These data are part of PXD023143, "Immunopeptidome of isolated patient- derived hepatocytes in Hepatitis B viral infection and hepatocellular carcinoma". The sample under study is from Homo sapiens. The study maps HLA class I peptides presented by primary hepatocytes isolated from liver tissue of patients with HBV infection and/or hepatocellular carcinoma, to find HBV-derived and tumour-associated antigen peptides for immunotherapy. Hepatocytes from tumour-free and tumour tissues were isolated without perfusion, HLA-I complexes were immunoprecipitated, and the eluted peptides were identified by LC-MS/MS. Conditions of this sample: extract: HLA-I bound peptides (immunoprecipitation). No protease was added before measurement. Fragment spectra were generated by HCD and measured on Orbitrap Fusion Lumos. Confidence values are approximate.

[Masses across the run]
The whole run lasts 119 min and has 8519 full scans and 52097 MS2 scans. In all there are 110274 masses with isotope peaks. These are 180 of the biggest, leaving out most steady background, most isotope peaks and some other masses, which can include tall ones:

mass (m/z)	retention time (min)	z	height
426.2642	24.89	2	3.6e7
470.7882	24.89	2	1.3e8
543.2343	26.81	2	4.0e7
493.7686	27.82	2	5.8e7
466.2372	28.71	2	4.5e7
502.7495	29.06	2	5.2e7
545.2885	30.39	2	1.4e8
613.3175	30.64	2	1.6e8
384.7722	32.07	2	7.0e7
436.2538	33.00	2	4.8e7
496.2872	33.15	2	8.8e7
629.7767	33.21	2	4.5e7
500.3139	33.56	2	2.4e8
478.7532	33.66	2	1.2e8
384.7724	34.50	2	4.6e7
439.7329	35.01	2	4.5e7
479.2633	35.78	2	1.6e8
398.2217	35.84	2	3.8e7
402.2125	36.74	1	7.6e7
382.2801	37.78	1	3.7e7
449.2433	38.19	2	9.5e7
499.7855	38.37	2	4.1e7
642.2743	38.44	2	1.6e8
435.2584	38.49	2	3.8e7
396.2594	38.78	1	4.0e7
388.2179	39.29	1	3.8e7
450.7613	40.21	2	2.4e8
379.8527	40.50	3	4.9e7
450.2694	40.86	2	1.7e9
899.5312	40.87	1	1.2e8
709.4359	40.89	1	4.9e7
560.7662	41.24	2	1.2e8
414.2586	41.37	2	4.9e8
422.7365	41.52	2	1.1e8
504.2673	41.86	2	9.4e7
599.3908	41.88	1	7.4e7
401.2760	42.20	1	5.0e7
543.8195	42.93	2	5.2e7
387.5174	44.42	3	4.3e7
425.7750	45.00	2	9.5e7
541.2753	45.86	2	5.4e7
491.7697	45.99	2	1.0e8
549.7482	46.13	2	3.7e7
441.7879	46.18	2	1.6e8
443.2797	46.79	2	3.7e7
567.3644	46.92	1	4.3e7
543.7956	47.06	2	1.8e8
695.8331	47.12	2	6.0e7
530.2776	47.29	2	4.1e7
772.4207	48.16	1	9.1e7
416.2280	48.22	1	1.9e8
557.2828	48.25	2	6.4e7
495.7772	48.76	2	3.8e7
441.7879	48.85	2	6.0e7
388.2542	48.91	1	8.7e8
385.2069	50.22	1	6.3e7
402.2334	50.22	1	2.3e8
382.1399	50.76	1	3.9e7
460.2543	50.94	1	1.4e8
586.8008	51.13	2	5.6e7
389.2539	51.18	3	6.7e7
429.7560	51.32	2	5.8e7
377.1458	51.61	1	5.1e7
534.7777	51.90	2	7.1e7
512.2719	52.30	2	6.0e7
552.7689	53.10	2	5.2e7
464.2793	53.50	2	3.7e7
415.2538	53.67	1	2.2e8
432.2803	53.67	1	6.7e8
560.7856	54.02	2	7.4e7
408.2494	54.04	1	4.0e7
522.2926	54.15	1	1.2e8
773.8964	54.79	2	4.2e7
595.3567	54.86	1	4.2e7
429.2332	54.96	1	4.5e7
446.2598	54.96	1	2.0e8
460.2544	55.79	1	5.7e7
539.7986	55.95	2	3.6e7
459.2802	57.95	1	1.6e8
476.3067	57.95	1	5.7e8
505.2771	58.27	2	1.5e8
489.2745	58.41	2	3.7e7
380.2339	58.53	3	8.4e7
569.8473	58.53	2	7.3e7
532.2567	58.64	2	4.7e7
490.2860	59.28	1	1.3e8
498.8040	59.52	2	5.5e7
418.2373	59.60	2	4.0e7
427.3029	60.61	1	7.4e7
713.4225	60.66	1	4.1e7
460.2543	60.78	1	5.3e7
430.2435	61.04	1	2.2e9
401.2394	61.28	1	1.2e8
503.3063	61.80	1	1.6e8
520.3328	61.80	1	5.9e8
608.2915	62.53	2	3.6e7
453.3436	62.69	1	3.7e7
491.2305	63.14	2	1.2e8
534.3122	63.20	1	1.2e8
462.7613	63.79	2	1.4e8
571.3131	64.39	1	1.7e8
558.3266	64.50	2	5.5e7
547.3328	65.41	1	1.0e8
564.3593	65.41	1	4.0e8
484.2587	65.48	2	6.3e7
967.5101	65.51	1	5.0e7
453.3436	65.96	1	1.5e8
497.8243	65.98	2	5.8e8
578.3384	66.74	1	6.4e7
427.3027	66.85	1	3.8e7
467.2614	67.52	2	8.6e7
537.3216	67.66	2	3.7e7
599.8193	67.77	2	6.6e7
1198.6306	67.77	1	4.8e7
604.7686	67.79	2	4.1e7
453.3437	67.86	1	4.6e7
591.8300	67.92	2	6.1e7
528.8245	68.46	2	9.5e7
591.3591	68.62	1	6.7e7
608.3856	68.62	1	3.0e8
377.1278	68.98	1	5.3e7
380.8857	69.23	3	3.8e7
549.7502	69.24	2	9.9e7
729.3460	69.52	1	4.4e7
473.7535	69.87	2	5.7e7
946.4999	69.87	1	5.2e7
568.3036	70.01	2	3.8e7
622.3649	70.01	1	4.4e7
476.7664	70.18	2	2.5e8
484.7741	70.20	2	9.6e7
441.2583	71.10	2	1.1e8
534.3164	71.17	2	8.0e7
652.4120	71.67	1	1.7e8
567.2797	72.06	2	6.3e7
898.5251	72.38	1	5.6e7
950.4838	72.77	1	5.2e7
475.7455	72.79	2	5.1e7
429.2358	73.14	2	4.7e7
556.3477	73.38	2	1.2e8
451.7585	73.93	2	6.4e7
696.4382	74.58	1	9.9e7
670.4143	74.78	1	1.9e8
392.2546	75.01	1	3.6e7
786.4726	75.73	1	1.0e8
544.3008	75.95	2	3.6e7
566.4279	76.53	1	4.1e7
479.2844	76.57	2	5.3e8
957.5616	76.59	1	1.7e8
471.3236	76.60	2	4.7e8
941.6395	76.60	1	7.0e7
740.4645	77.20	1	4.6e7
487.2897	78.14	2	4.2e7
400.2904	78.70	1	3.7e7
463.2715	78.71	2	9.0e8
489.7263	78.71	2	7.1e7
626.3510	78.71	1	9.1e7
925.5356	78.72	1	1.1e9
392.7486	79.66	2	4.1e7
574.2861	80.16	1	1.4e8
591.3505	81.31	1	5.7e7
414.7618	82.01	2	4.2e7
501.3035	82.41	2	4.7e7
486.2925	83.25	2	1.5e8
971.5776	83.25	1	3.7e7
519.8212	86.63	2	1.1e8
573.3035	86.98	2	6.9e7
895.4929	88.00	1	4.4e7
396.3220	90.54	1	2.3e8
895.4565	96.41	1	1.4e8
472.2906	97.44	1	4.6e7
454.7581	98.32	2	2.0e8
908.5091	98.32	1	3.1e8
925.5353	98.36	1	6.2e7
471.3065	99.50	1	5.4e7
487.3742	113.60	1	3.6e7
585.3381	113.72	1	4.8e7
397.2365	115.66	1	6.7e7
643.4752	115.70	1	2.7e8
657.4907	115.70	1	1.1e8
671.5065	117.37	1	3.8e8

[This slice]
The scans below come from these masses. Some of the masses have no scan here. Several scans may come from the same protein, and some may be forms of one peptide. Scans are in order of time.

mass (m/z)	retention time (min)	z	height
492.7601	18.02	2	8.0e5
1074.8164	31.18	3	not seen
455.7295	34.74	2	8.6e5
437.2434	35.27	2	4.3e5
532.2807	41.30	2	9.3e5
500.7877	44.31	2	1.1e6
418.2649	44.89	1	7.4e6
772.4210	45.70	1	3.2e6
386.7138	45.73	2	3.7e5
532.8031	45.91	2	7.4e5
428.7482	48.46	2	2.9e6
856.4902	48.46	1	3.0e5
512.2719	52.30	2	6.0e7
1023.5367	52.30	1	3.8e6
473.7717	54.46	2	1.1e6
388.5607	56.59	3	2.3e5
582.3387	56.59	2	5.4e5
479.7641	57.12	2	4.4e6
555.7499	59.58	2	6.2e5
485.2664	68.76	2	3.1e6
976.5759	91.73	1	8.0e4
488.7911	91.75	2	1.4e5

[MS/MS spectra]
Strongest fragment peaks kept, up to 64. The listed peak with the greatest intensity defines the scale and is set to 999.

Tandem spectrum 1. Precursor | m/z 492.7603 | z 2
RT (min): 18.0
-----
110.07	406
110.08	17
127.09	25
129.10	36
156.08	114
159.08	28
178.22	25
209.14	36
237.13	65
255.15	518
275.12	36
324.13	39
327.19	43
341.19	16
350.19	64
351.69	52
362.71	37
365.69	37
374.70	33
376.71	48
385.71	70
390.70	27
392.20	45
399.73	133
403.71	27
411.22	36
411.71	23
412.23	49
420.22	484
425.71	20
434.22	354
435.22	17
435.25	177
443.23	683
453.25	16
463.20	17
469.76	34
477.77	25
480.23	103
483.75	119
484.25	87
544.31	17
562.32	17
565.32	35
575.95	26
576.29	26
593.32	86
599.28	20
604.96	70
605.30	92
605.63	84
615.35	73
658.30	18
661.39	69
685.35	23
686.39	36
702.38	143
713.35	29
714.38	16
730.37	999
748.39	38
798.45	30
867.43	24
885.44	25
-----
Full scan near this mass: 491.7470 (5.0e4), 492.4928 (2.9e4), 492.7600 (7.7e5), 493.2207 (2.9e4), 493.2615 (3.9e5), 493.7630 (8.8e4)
First choice: DAHRLHHV, 0.99
Fragment assignments: 110.07 is imm. H | 159.08 is a(2)+ | 237.13 is y(2)-H2O+ | 255.15 is y(2)+ | 275.12 is int. HH | 324.13 is b(3)+ | 365.69 is b(6)++ | 392.20 is y(3)+ | 399.73 is y(6)++ | 425.71 is b(7)-NH3++ | 434.22 is b(7)++ | 435.25 is y(7)++ | 463.20 is b(4)-NH3+ | 480.23 is b(4)+ | 483.75 is p-H2O++ | 484.25 is p-NH3++ | 544.31 is int. HRLH | 565.32 is a(5)+ | 576.29 is b(5)-NH3+ | 593.32 is b(5)+ | 661.39 is y(5)+ | 702.38 is a(6)+ | 713.35 is b(6)-NH3+ | 730.37 is b(6)+ | 798.45 is y(6)+ | 867.43 is b(7)+

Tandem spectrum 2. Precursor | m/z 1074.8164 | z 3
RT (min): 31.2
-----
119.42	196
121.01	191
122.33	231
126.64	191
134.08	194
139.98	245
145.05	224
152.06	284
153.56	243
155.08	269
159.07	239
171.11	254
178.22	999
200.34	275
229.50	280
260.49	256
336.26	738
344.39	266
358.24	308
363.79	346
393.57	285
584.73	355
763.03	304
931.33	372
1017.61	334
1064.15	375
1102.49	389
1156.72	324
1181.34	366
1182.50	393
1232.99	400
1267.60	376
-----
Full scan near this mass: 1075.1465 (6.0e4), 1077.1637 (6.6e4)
First choice: unknown

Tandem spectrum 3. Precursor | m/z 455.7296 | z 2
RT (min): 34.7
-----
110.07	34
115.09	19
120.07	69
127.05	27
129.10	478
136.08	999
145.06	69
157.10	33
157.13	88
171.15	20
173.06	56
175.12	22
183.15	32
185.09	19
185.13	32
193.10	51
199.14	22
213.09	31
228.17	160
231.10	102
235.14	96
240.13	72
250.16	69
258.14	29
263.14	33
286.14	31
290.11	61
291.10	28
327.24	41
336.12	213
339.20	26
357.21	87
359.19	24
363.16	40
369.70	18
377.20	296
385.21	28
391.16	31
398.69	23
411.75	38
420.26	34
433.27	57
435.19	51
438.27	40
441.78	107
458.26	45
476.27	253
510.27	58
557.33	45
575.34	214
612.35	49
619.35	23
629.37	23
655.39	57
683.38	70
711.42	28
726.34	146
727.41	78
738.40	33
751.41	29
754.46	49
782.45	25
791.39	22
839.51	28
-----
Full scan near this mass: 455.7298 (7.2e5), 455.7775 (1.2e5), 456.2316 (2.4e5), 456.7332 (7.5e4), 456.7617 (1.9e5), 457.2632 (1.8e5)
First choice: DGYVVKET, 0.99
Fragment assignments: 120.07 is y(1)+ | 136.08 is imm. Y | 145.06 is a(2)+ | 171.15 is int. VV-CO | 173.06 is b(2)+ | 199.14 is int. VV | 228.17 is int. VK | 231.10 is y(2)-H2O+ | 235.14 is int. YV-CO | 240.13 is int. KE-H2O | 258.14 is int. KE | 263.14 is int. YV | 327.24 is int. VVK | 336.12 is b(3)+ | 339.20 is int. VKE-H2O | 357.21 is int. VKE | 359.19 is y(3)-H2O+ | 369.70 is y(6)++ | 377.20 is y(3)+ | 435.19 is b(4)+ | 458.26 is y(4)-H2O+ | 476.27 is y(4)+ | 557.33 is y(5)-H2O+ | 575.34 is y(5)+ | 738.40 is y(6)+ | 791.39 is b(7)+

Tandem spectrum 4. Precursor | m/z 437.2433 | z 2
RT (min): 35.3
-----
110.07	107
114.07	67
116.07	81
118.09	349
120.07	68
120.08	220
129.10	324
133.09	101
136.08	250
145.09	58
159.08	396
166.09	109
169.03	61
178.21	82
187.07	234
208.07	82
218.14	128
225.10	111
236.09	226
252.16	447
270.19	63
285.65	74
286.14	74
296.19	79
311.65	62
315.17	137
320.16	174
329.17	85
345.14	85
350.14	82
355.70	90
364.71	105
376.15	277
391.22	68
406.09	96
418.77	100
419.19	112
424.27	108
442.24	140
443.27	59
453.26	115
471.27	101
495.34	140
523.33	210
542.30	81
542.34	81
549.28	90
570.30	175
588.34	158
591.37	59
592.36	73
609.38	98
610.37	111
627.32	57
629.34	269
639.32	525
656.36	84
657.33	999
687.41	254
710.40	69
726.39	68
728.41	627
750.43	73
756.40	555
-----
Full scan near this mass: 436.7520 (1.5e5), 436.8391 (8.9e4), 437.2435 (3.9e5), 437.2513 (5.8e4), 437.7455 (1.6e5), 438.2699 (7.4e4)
First choice: DAVRQSVV, 0.99
Fragment assignments: 118.09 is y(1)+ | 159.08 is a(2)+ | 187.07 is b(2)+ | 285.65 is b(5)++ | 286.14 is b(3)+ | 315.17 is int. QSV | 320.16 is b(6)-H2O++ | 329.17 is b(6)++ | 442.24 is b(4)+ | 471.27 is int. VRQS | 542.30 is a(5)+ | 570.30 is b(5)+ | 588.34 is y(5)+ | 629.34 is a(6)+ | 639.32 is b(6)-H2O+ | 657.33 is b(6)+ | 687.41 is y(6)+ | 728.41 is a(7)+ | 756.40 is b(7)+

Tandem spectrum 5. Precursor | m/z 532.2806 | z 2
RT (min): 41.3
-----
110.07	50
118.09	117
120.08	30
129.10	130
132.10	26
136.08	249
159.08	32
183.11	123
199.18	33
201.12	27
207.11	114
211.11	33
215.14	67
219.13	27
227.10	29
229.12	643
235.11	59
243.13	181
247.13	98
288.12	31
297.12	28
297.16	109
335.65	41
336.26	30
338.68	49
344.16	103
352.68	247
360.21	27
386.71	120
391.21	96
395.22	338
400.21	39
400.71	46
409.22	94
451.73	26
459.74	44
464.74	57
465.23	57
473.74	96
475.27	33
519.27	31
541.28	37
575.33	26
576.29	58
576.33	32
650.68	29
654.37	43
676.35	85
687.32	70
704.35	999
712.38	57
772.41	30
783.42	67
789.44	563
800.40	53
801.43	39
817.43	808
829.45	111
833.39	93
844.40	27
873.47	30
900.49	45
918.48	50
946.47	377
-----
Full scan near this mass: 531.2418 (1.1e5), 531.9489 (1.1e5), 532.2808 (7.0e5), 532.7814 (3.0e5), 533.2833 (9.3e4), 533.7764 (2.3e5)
First choice: YARQGQIEV, 0.99
Fragment assignments: 118.09 is y(1)+ | 136.08 is imm. Y | 207.11 is a(2)+ | 215.14 is int. IE-CO | 229.12 is y(2)-H2O+ | 235.11 is b(2)+ | 243.13 is int. IE | 247.13 is y(2)+ | 344.16 is b(6)-NH3++ | 352.68 is b(6)++ | 360.21 is y(3)+ | 391.21 is b(3)+ | 400.21 is b(7)-H2O++ | 400.71 is b(7)-NH3++ | 409.22 is b(7)++ | 464.74 is b(8)-H2O++ | 465.23 is b(8)-NH3++ | 473.74 is b(8)++ | 519.27 is b(4)+ | 576.29 is b(5)+ | 676.35 is a(6)+ | 687.32 is b(6)-NH3+ | 704.35 is b(6)+ | 789.44 is a(7)+ | 800.40 is b(7)-NH3+ | 817.43 is b(7)+ | 829.45 is y(7)+ | 900.49 is y(8)+ | 918.48 is a(8)+ | 946.47 is b(8)+

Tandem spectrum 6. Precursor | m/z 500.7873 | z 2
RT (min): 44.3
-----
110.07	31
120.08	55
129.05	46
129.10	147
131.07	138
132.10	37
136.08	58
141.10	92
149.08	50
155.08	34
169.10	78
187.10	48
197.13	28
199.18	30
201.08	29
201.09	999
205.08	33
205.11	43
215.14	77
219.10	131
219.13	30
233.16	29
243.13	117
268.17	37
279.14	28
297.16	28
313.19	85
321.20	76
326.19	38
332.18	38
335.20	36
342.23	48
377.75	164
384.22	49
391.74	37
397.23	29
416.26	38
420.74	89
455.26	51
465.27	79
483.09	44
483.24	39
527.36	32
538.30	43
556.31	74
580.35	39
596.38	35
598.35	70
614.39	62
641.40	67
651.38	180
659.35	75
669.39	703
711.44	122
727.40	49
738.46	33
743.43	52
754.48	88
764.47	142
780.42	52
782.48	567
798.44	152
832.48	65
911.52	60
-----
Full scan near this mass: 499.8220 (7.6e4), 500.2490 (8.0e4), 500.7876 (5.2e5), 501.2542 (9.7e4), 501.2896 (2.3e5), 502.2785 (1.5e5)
First choice: APSKATLIEA, 0.99
Fragment assignments: 141.10 is a(2)+ | 169.10 is b(2)+ | 197.13 is int. TL-H2O | 201.09 is y(2)-H2O+ | 215.14 is int. TL | 219.10 is y(2)+ | 243.13 is int. IE | 313.19 is int. PSK | 326.19 is b(7)-H2O++ | 332.18 is y(3)+ | 335.20 is b(7)++ | 384.22 is b(4)+ | 391.74 is b(8)++ | 455.26 is b(5)+ | 465.27 is y(9)++ | 538.30 is b(6)-H2O+ | 556.31 is b(6)+ | 598.35 is int. PSKATL | 641.40 is a(7)+ | 651.38 is b(7)-H2O+ | 669.39 is b(7)+ | 754.48 is a(8)+ | 764.47 is b(8)-H2O+ | 782.48 is b(8)+ | 832.48 is y(8)+ | 911.52 is b(9)+

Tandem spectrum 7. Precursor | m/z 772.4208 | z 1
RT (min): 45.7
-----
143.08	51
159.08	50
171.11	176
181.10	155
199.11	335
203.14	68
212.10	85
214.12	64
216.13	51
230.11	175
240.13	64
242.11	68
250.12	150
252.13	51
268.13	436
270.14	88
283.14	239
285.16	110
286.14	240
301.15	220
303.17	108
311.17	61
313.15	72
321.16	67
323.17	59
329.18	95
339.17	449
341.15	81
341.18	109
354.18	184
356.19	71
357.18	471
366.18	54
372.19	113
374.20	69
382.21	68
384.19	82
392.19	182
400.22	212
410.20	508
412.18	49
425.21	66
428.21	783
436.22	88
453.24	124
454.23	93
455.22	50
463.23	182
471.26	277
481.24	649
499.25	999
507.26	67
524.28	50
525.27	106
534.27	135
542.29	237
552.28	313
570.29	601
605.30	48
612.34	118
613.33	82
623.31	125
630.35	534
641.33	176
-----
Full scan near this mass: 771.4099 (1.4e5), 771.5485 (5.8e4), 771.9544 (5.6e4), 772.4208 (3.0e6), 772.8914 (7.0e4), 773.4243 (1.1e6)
First choice: AAPTSAAAL, 0.99
Fragment assignments: 143.08 is b(2)+ | 159.08 is int. SA | 171.11 is int. PT-CO | 181.10 is int. PT-H2O | 199.11 is int. PT | 203.14 is y(2)+ | 212.10 is int. SAA-H2O | 214.12 is int. AAA | 230.11 is int. SAA | 240.13 is b(3)+ | 252.13 is int. APT-H2O | 268.13 is int. PTS-H2O | 270.14 is int. APT | 286.14 is int. PTS | 301.15 is int. SAAA | 323.17 is b(4)-H2O+ | 341.18 is b(4)+ | 357.18 is int. APTS | 400.22 is a(5)+ | 410.20 is b(5)-H2O+ | 428.21 is b(5)+ | 471.26 is a(6)+ | 481.24 is b(6)-H2O+ | 499.25 is b(6)+ | 542.29 is a(7)+ | 552.28 is b(7)-H2O+ | 570.29 is b(7)+ | 612.34 is y(7)-H2O+ | 613.33 is a(8)+ | 623.31 is b(8)-H2O+ | 630.35 is y(7)+ | 641.33 is b(8)+

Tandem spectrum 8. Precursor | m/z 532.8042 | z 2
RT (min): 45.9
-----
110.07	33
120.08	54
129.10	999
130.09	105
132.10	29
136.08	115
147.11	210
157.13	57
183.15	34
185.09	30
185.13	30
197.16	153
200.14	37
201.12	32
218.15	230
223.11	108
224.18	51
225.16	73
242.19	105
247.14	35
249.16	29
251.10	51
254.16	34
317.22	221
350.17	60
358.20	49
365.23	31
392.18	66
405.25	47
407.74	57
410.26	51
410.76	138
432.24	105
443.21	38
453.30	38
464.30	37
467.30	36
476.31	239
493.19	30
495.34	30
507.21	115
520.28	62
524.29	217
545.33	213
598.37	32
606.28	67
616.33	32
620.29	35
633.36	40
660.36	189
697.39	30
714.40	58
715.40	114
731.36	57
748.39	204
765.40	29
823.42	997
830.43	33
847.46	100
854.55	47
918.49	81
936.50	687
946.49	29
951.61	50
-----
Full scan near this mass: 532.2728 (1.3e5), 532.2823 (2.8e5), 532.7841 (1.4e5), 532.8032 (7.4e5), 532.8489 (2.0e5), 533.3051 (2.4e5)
First choice: KLYDIDVAK, 0.99
Fragment assignments: 129.10 is y(1)-H2O+ | 130.09 is y(1)-NH3+ | 136.08 is imm. Y | 147.11 is y(1)+ | 200.14 is y(2)-H2O+ | 201.12 is y(2)-NH3+ | 218.15 is y(2)+ | 224.18 is b(2)-H2O+ | 225.16 is b(2)-NH3+ | 242.19 is b(2)+ | 317.22 is y(3)+ | 392.18 is int. LYD | 405.25 is b(3)+ | 432.24 is y(4)+ | 443.21 is int. DIDV | 507.21 is int. YDID | 520.28 is b(4)+ | 524.29 is p-NH3++ | 545.33 is y(5)+ | 616.33 is b(5)-NH3+ | 633.36 is b(5)+ | 660.36 is y(6)+ | 731.36 is b(6)-NH3+ | 748.39 is b(6)+ | 823.42 is y(7)+ | 830.43 is b(7)-NH3+ | 847.46 is b(7)+ | 918.49 is b(8)+ | 936.50 is y(8)+

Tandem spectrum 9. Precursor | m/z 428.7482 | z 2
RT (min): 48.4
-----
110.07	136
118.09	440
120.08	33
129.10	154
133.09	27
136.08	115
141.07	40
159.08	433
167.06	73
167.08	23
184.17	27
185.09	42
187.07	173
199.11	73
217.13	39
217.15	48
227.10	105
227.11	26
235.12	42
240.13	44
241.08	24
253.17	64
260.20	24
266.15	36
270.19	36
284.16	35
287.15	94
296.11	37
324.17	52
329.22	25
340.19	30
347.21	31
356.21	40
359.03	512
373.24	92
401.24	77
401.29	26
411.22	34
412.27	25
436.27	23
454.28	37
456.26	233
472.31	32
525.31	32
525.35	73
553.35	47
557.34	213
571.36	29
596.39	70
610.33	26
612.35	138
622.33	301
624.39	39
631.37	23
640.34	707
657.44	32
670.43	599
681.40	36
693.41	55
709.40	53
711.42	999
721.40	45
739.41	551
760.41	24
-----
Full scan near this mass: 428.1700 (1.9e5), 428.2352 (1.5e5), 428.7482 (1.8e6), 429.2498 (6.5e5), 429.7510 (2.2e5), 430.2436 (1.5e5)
First choice: DALRPSVV, 0.99
Fragment assignments: 118.09 is y(1)+ | 159.08 is a(2)+ | 167.08 is int. PS-H2O | 185.09 is int. PS | 187.07 is b(2)+ | 217.15 is y(2)+ | 266.15 is int. PSV-H2O | 270.19 is int. LR | 284.16 is int. PSV | 401.24 is y(4)+ | 454.28 is int. LRPS | 456.26 is b(4)+ | 557.34 is y(5)+ | 612.35 is a(6)+ | 622.33 is b(6)-H2O+ | 640.34 is b(6)+ | 670.43 is y(6)+ | 711.42 is a(7)+ | 721.40 is b(7)-H2O+ | 739.41 is b(7)+

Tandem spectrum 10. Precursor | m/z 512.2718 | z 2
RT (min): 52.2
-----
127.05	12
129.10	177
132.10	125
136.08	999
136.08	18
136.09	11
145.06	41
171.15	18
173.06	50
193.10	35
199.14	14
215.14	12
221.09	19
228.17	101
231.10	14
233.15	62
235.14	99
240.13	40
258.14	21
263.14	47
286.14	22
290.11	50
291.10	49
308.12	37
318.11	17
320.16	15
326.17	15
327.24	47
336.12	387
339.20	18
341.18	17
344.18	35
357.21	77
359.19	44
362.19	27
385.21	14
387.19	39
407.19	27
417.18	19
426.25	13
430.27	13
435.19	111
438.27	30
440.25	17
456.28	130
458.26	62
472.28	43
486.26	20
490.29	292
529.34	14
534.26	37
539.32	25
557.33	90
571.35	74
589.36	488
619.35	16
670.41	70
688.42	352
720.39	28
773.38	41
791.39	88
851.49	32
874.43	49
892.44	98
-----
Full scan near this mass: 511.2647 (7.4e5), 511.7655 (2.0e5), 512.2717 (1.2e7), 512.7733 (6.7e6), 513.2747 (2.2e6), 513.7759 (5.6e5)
Against scan 3, the neutral mass is about 113.08 Da heavier. Shared peaks include scan 3's b(2)+, b(3)+, b(4)+ and b(7)+. Moved by the same mass: that scan's y(1)+ to 233.15 (y(2)+ here), y(3)+ to 490.29 (y(4)+ here), y(4)+ to 589.36 (y(5)+ here), y(5)+ to 688.42 (y(6)+ here), y(6)+ to 851.49 (y(7)+ here).
First choice: DGYVVKETI, 0.99
Fragment assignments: 132.10 is y(1)+ | 136.08 is imm. Y | 145.06 is a(2)+ | 171.15 is int. VV-CO | 173.06 is b(2)+ | 193.10 is int. GY-CO | 199.14 is int. VV | 215.14 is y(2)-H2O+ | 221.09 is int. GY | 228.17 is int. VK | 231.10 is int. ET | 233.15 is y(2)+ | 235.14 is int. YV-CO | 240.13 is int. KE-H2O | 258.14 is int. KE | 263.14 is int. YV | 308.12 is a(3)+ | 318.11 is b(3)-H2O+ | 320.16 is int. GYV | 327.24 is int. VVK | 336.12 is b(3)+ | 339.20 is int. VKE-H2O | 341.18 is int. KET-H2O | 344.18 is y(3)-H2O+ | 357.21 is int. VKE | 359.19 is int. KET | 362.19 is y(3)+ | 407.19 is a(4)+ | 417.18 is b(4)-H2O+ | 426.25 is y(7)++ | 435.19 is b(4)+ | 456.28 is int. VVKE | 458.26 is int. VKET | 472.28 is y(4)-H2O+ | 490.29 is y(4)+ | 534.26 is b(5)+ | 571.35 is y(5)-H2O+ | 589.36 is y(5)+ | 670.41 is y(6)-H2O+ | 688.42 is y(6)+ | 773.38 is b(7)-H2O+ | 791.39 is b(7)+ | 851.49 is y(7)+ | 874.43 is b(8)-H2O+ | 892.44 is b(8)+

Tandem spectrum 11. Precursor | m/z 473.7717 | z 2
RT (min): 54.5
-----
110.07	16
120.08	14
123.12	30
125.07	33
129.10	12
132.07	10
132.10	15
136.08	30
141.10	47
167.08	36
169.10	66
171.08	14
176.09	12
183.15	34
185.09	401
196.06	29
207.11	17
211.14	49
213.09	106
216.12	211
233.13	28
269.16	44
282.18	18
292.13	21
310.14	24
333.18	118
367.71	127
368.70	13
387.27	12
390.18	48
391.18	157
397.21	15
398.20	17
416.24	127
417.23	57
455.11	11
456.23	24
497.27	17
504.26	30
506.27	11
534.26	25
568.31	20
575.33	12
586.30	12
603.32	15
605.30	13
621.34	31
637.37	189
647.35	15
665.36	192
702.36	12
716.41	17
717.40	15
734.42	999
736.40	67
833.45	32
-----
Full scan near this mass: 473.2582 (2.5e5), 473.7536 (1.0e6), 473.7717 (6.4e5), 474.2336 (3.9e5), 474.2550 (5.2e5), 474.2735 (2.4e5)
First choice: LPAPAVEHI, 0.99
Fragment assignments: 110.07 is imm. H | 132.10 is y(1)+ | 183.15 is a(2)+ | 211.14 is b(2)+ | 269.16 is y(2)+ | 282.18 is b(3)+ | 333.18 is y(6)++ | 368.70 is y(7)++ | 398.20 is y(3)+ | 417.23 is y(8)++ | 497.27 is y(4)+ | 568.31 is y(5)+ | 647.35 is y(6)-H2O+ | 665.36 is y(6)+ | 736.40 is y(7)+ | 833.45 is y(8)+
Probable co-eluting peptide: DPPYSRVI/2 at m/z 473.75, with 213.09 is b(2)+ | 310.14 is b(3)+ | 387.27 is y(3)+ | 637.37 is y(5)+ | 734.42 is y(6)+

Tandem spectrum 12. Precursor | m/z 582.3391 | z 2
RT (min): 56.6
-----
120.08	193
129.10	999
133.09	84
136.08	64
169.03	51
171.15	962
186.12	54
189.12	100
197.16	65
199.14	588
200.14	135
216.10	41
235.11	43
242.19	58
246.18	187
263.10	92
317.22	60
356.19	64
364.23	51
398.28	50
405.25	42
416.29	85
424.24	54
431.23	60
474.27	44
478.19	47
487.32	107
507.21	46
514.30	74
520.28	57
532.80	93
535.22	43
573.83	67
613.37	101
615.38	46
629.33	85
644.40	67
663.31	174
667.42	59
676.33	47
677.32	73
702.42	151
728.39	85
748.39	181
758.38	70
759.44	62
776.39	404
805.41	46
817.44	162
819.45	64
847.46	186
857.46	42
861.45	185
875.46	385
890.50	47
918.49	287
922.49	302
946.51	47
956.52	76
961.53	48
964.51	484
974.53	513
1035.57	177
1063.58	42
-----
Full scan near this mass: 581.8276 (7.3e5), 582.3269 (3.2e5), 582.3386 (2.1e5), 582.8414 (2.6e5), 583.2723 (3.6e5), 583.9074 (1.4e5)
Relative to scan 8, this peptide measures about 99.07 Da heavier. Shared peaks include scan 8's b(2)+, b(3)+, b(4)+, b(6)+, b(7)+ and b(8)+. Moved by the same mass: scan 8's y(1)+ to 246.18 (y(2)+ here), y(2)+ to 317.22 (y(3)+ here), y(3)+ to 416.29 (y(4)+ here), y(5)+ to 644.40 (y(6)+ here), y(7)+ to 922.49 (y(8)+ here).
First choice: KLYDIDVAKV, 0.99
Fragment assignments: 136.08 is imm. Y | 242.19 is b(2)+ | 246.18 is y(2)+ | 317.22 is y(3)+ | 398.28 is y(4)-H2O+ | 405.25 is b(3)+ | 416.29 is y(4)+ | 507.21 is int. YDID | 520.28 is b(4)+ | 573.83 is p-NH3++ | 644.40 is y(6)+ | 748.39 is b(6)+ | 847.46 is b(7)+ | 890.50 is a(8)+ | 918.49 is b(8)+ | 922.49 is y(8)+ | 1035.57 is y(9)+
Probable co-eluting peptide: VVFDSQGKLVA/2 at m/z 581.83, with 189.12 is y(2)+ | 199.14 is b(2)+ | 487.32 is y(5)+ | 615.38 is y(6)+ | 676.33 is b(6)+ | 702.42 is y(7)+ | 817.44 is y(8)+ | 861.45 is b(8)+ | 964.51 is y(9)+ | 974.53 is b(9)+ | 1063.58 is y(10)+

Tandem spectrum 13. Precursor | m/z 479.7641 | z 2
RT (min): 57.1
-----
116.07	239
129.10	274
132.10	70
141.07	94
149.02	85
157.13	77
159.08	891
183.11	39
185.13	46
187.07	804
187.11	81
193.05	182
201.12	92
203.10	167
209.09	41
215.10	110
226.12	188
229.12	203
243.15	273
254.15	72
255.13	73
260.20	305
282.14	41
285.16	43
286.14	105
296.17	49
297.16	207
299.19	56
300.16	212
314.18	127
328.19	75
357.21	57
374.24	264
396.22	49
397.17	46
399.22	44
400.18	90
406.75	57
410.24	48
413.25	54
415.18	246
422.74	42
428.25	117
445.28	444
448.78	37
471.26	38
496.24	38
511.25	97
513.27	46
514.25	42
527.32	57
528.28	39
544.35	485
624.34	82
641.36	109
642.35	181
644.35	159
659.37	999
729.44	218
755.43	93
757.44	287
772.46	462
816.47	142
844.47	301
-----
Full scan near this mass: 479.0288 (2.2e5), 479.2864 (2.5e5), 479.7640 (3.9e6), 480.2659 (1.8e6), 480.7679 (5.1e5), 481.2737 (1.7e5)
First choice: DALDVANKI, 0.99
Fragment assignments: 132.10 is y(1)+ | 157.13 is int. AL-CO | 159.08 is a(2)+ | 185.13 is int. AL | 187.07 is b(2)+ | 187.11 is int. DV-CO | 201.12 is int. LD-CO | 215.10 is int. DV | 229.12 is int. LD | 243.15 is int. NK | 260.20 is y(2)+ | 282.14 is b(3)-H2O+ | 285.16 is int. VAN | 286.14 is int. DVA | 300.16 is b(3)+ | 314.18 is int. ANK | 328.19 is int. LDV | 357.21 is y(3)-NH3+ | 374.24 is y(3)+ | 397.17 is b(4)-H2O+ | 399.22 is int. ALDV | 400.18 is int. DVAN | 413.25 is int. VANK | 415.18 is b(4)+ | 428.25 is y(4)-NH3+ | 445.28 is y(4)+ | 496.24 is b(5)-H2O+ | 514.25 is b(5)+ | 527.32 is y(5)-NH3+ | 544.35 is y(5)+ | 641.36 is y(6)-H2O+ | 642.35 is y(6)-NH3+ | 659.37 is y(6)+ | 755.43 is y(7)-NH3+ | 772.46 is y(7)+

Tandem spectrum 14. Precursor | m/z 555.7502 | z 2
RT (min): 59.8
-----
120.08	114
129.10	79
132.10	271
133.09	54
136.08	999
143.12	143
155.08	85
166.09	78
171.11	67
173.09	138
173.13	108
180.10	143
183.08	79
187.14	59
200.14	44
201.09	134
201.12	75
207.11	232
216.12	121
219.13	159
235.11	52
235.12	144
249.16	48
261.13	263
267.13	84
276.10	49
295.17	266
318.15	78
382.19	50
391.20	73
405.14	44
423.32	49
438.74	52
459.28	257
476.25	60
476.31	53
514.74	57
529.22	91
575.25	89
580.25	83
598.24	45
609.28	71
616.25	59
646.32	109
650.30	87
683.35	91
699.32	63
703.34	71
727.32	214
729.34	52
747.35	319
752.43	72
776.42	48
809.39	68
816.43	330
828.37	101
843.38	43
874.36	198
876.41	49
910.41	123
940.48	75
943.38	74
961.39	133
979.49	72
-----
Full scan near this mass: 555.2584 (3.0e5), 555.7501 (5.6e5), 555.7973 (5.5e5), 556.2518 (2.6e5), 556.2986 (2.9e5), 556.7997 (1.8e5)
First choice: EAYPHFM(+15.99)SI, 0.99
Fragment assignments: 120.08 is imm. F | 132.10 is y(1)+ | 136.08 is imm. Y | 173.09 is a(2)+ | 183.08 is b(2)-H2O+ | 201.09 is b(2)+ | 201.12 is y(2)-H2O+ | 207.11 is int. AY-CO | 219.13 is y(2)+ | 235.11 is int. AY | 235.12 is int. PH | 382.19 is int. PHF | 529.22 is int. PHFM(+15.99) | 580.25 is b(5)-H2O+ | 616.25 is int. PHFM(+15.99)S | 650.30 is y(5)+ | 683.35 is y(6)-CH4SO+ | 727.32 is b(6)-H2O+ | 729.34 is y(6)-H2O+ | 747.35 is y(6)+ | 828.37 is b(7)-CH4SO+ | 874.36 is b(7)-H2O+ | 910.41 is y(7)+ | 961.39 is b(8)-H2O+
Probable co-eluting peptide: GLM(+15.99)QEKIYI/2 at m/z 555.80, with 171.11 is b(2)+ | 295.17 is y(2)+ | 318.15 is b(3)+ | 575.25 is b(5)+ | 703.34 is b(6)+ | 816.43 is b(7)+ | 940.48 is y(7)+ | 979.49 is b(8)+

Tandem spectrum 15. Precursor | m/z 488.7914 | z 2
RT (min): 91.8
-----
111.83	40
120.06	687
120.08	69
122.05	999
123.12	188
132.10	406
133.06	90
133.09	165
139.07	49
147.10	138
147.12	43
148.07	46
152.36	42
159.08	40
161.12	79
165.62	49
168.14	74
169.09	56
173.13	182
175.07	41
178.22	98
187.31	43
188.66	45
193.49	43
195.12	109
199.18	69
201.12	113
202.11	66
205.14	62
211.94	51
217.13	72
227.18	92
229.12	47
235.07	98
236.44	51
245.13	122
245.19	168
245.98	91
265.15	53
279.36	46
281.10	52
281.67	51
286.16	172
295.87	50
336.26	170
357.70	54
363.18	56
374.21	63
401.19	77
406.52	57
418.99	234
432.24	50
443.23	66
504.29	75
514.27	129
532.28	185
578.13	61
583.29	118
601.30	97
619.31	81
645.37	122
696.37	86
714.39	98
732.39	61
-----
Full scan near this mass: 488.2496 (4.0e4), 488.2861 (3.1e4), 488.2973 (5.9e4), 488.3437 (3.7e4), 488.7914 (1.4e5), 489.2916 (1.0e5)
First choice: ILM(+15.99)SALSLL, 0.95
Fragment assignments: 132.10 is y(1)+ | 199.18 is a(2)+ | 227.18 is b(2)+ | 245.19 is y(2)+ | 374.21 is b(3)+ | 443.23 is b(4)-H2O+ | 504.29 is a(5)+ | 514.27 is b(5)-H2O+ | 532.28 is b(5)+ | 645.37 is b(6)+ | 714.39 is b(7)-H2O+ | 732.39 is b(7)+

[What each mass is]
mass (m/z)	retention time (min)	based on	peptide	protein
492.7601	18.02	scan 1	DAHRLHHV	WDR1
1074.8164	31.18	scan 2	no label	-
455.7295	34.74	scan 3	DGYVVKET	RPS6KA1
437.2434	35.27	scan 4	DAVRQSVV	GCN1
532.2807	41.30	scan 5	YARQGQIEV	HIPK1 (or a close relative)
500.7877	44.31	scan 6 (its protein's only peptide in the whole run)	APSKATLIEA	FMNL1 (rests on one peptide)
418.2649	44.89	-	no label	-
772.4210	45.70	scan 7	AAPTSAAAL	HIPK1
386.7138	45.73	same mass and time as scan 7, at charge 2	AAPTSAAAL	HIPK1
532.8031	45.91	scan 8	KLYDIDVAK	RPL23A
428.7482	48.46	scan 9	DALRPSVV	GCN1
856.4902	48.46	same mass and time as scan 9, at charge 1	DALRPSVV	GCN1
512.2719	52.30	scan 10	DGYVVKETI	RPS6KA1
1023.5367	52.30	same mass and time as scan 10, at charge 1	DGYVVKETI	RPS6KA1
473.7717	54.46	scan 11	LPAPAVEHI	HIPK1
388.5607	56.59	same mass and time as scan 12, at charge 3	KLYDIDVAKV	RPL23A
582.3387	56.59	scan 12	KLYDIDVAKV	RPL23A
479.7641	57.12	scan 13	DALDVANKI	RPL23A
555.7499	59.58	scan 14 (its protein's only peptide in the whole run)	EAYPHFM(+15.99)SI	DAAM1 (rests on one peptide)
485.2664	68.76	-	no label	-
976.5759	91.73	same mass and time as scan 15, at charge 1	ILM(+15.99)SALSLL	TMBIM6
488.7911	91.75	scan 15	ILM(+15.99)SALSLL	TMBIM6

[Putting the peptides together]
- Scans 3 and 10: 2 peptides of Ribosomal protein S6 kinase alpha-1 (RPS6KA1, Q15418). These scans cover residues 416-424 of its 735 residues.
- Scans 4 and 9: 2 peptides of Stalled ribosome sensor GCN1 (GCN1, Q92616). These scans cover residues 1313-1320 and 2297-2304 of its 2671 residues.
- Scans 5, 7 and 11: 3 peptides of Homeodomain-interacting protein kinase 1 (HIPK1, Q86Z02). These scans cover residues 76-84, 227-235 and 1115-1123 of its 1210 residues. 1 of the peptides could also come from a close relative.
- Scans 8, 12 and 13: 3 peptides of Large ribosomal subunit protein uL23 (RPL23A, P62750). These scans cover residues 115-124 and 145-153 of its 156 residues.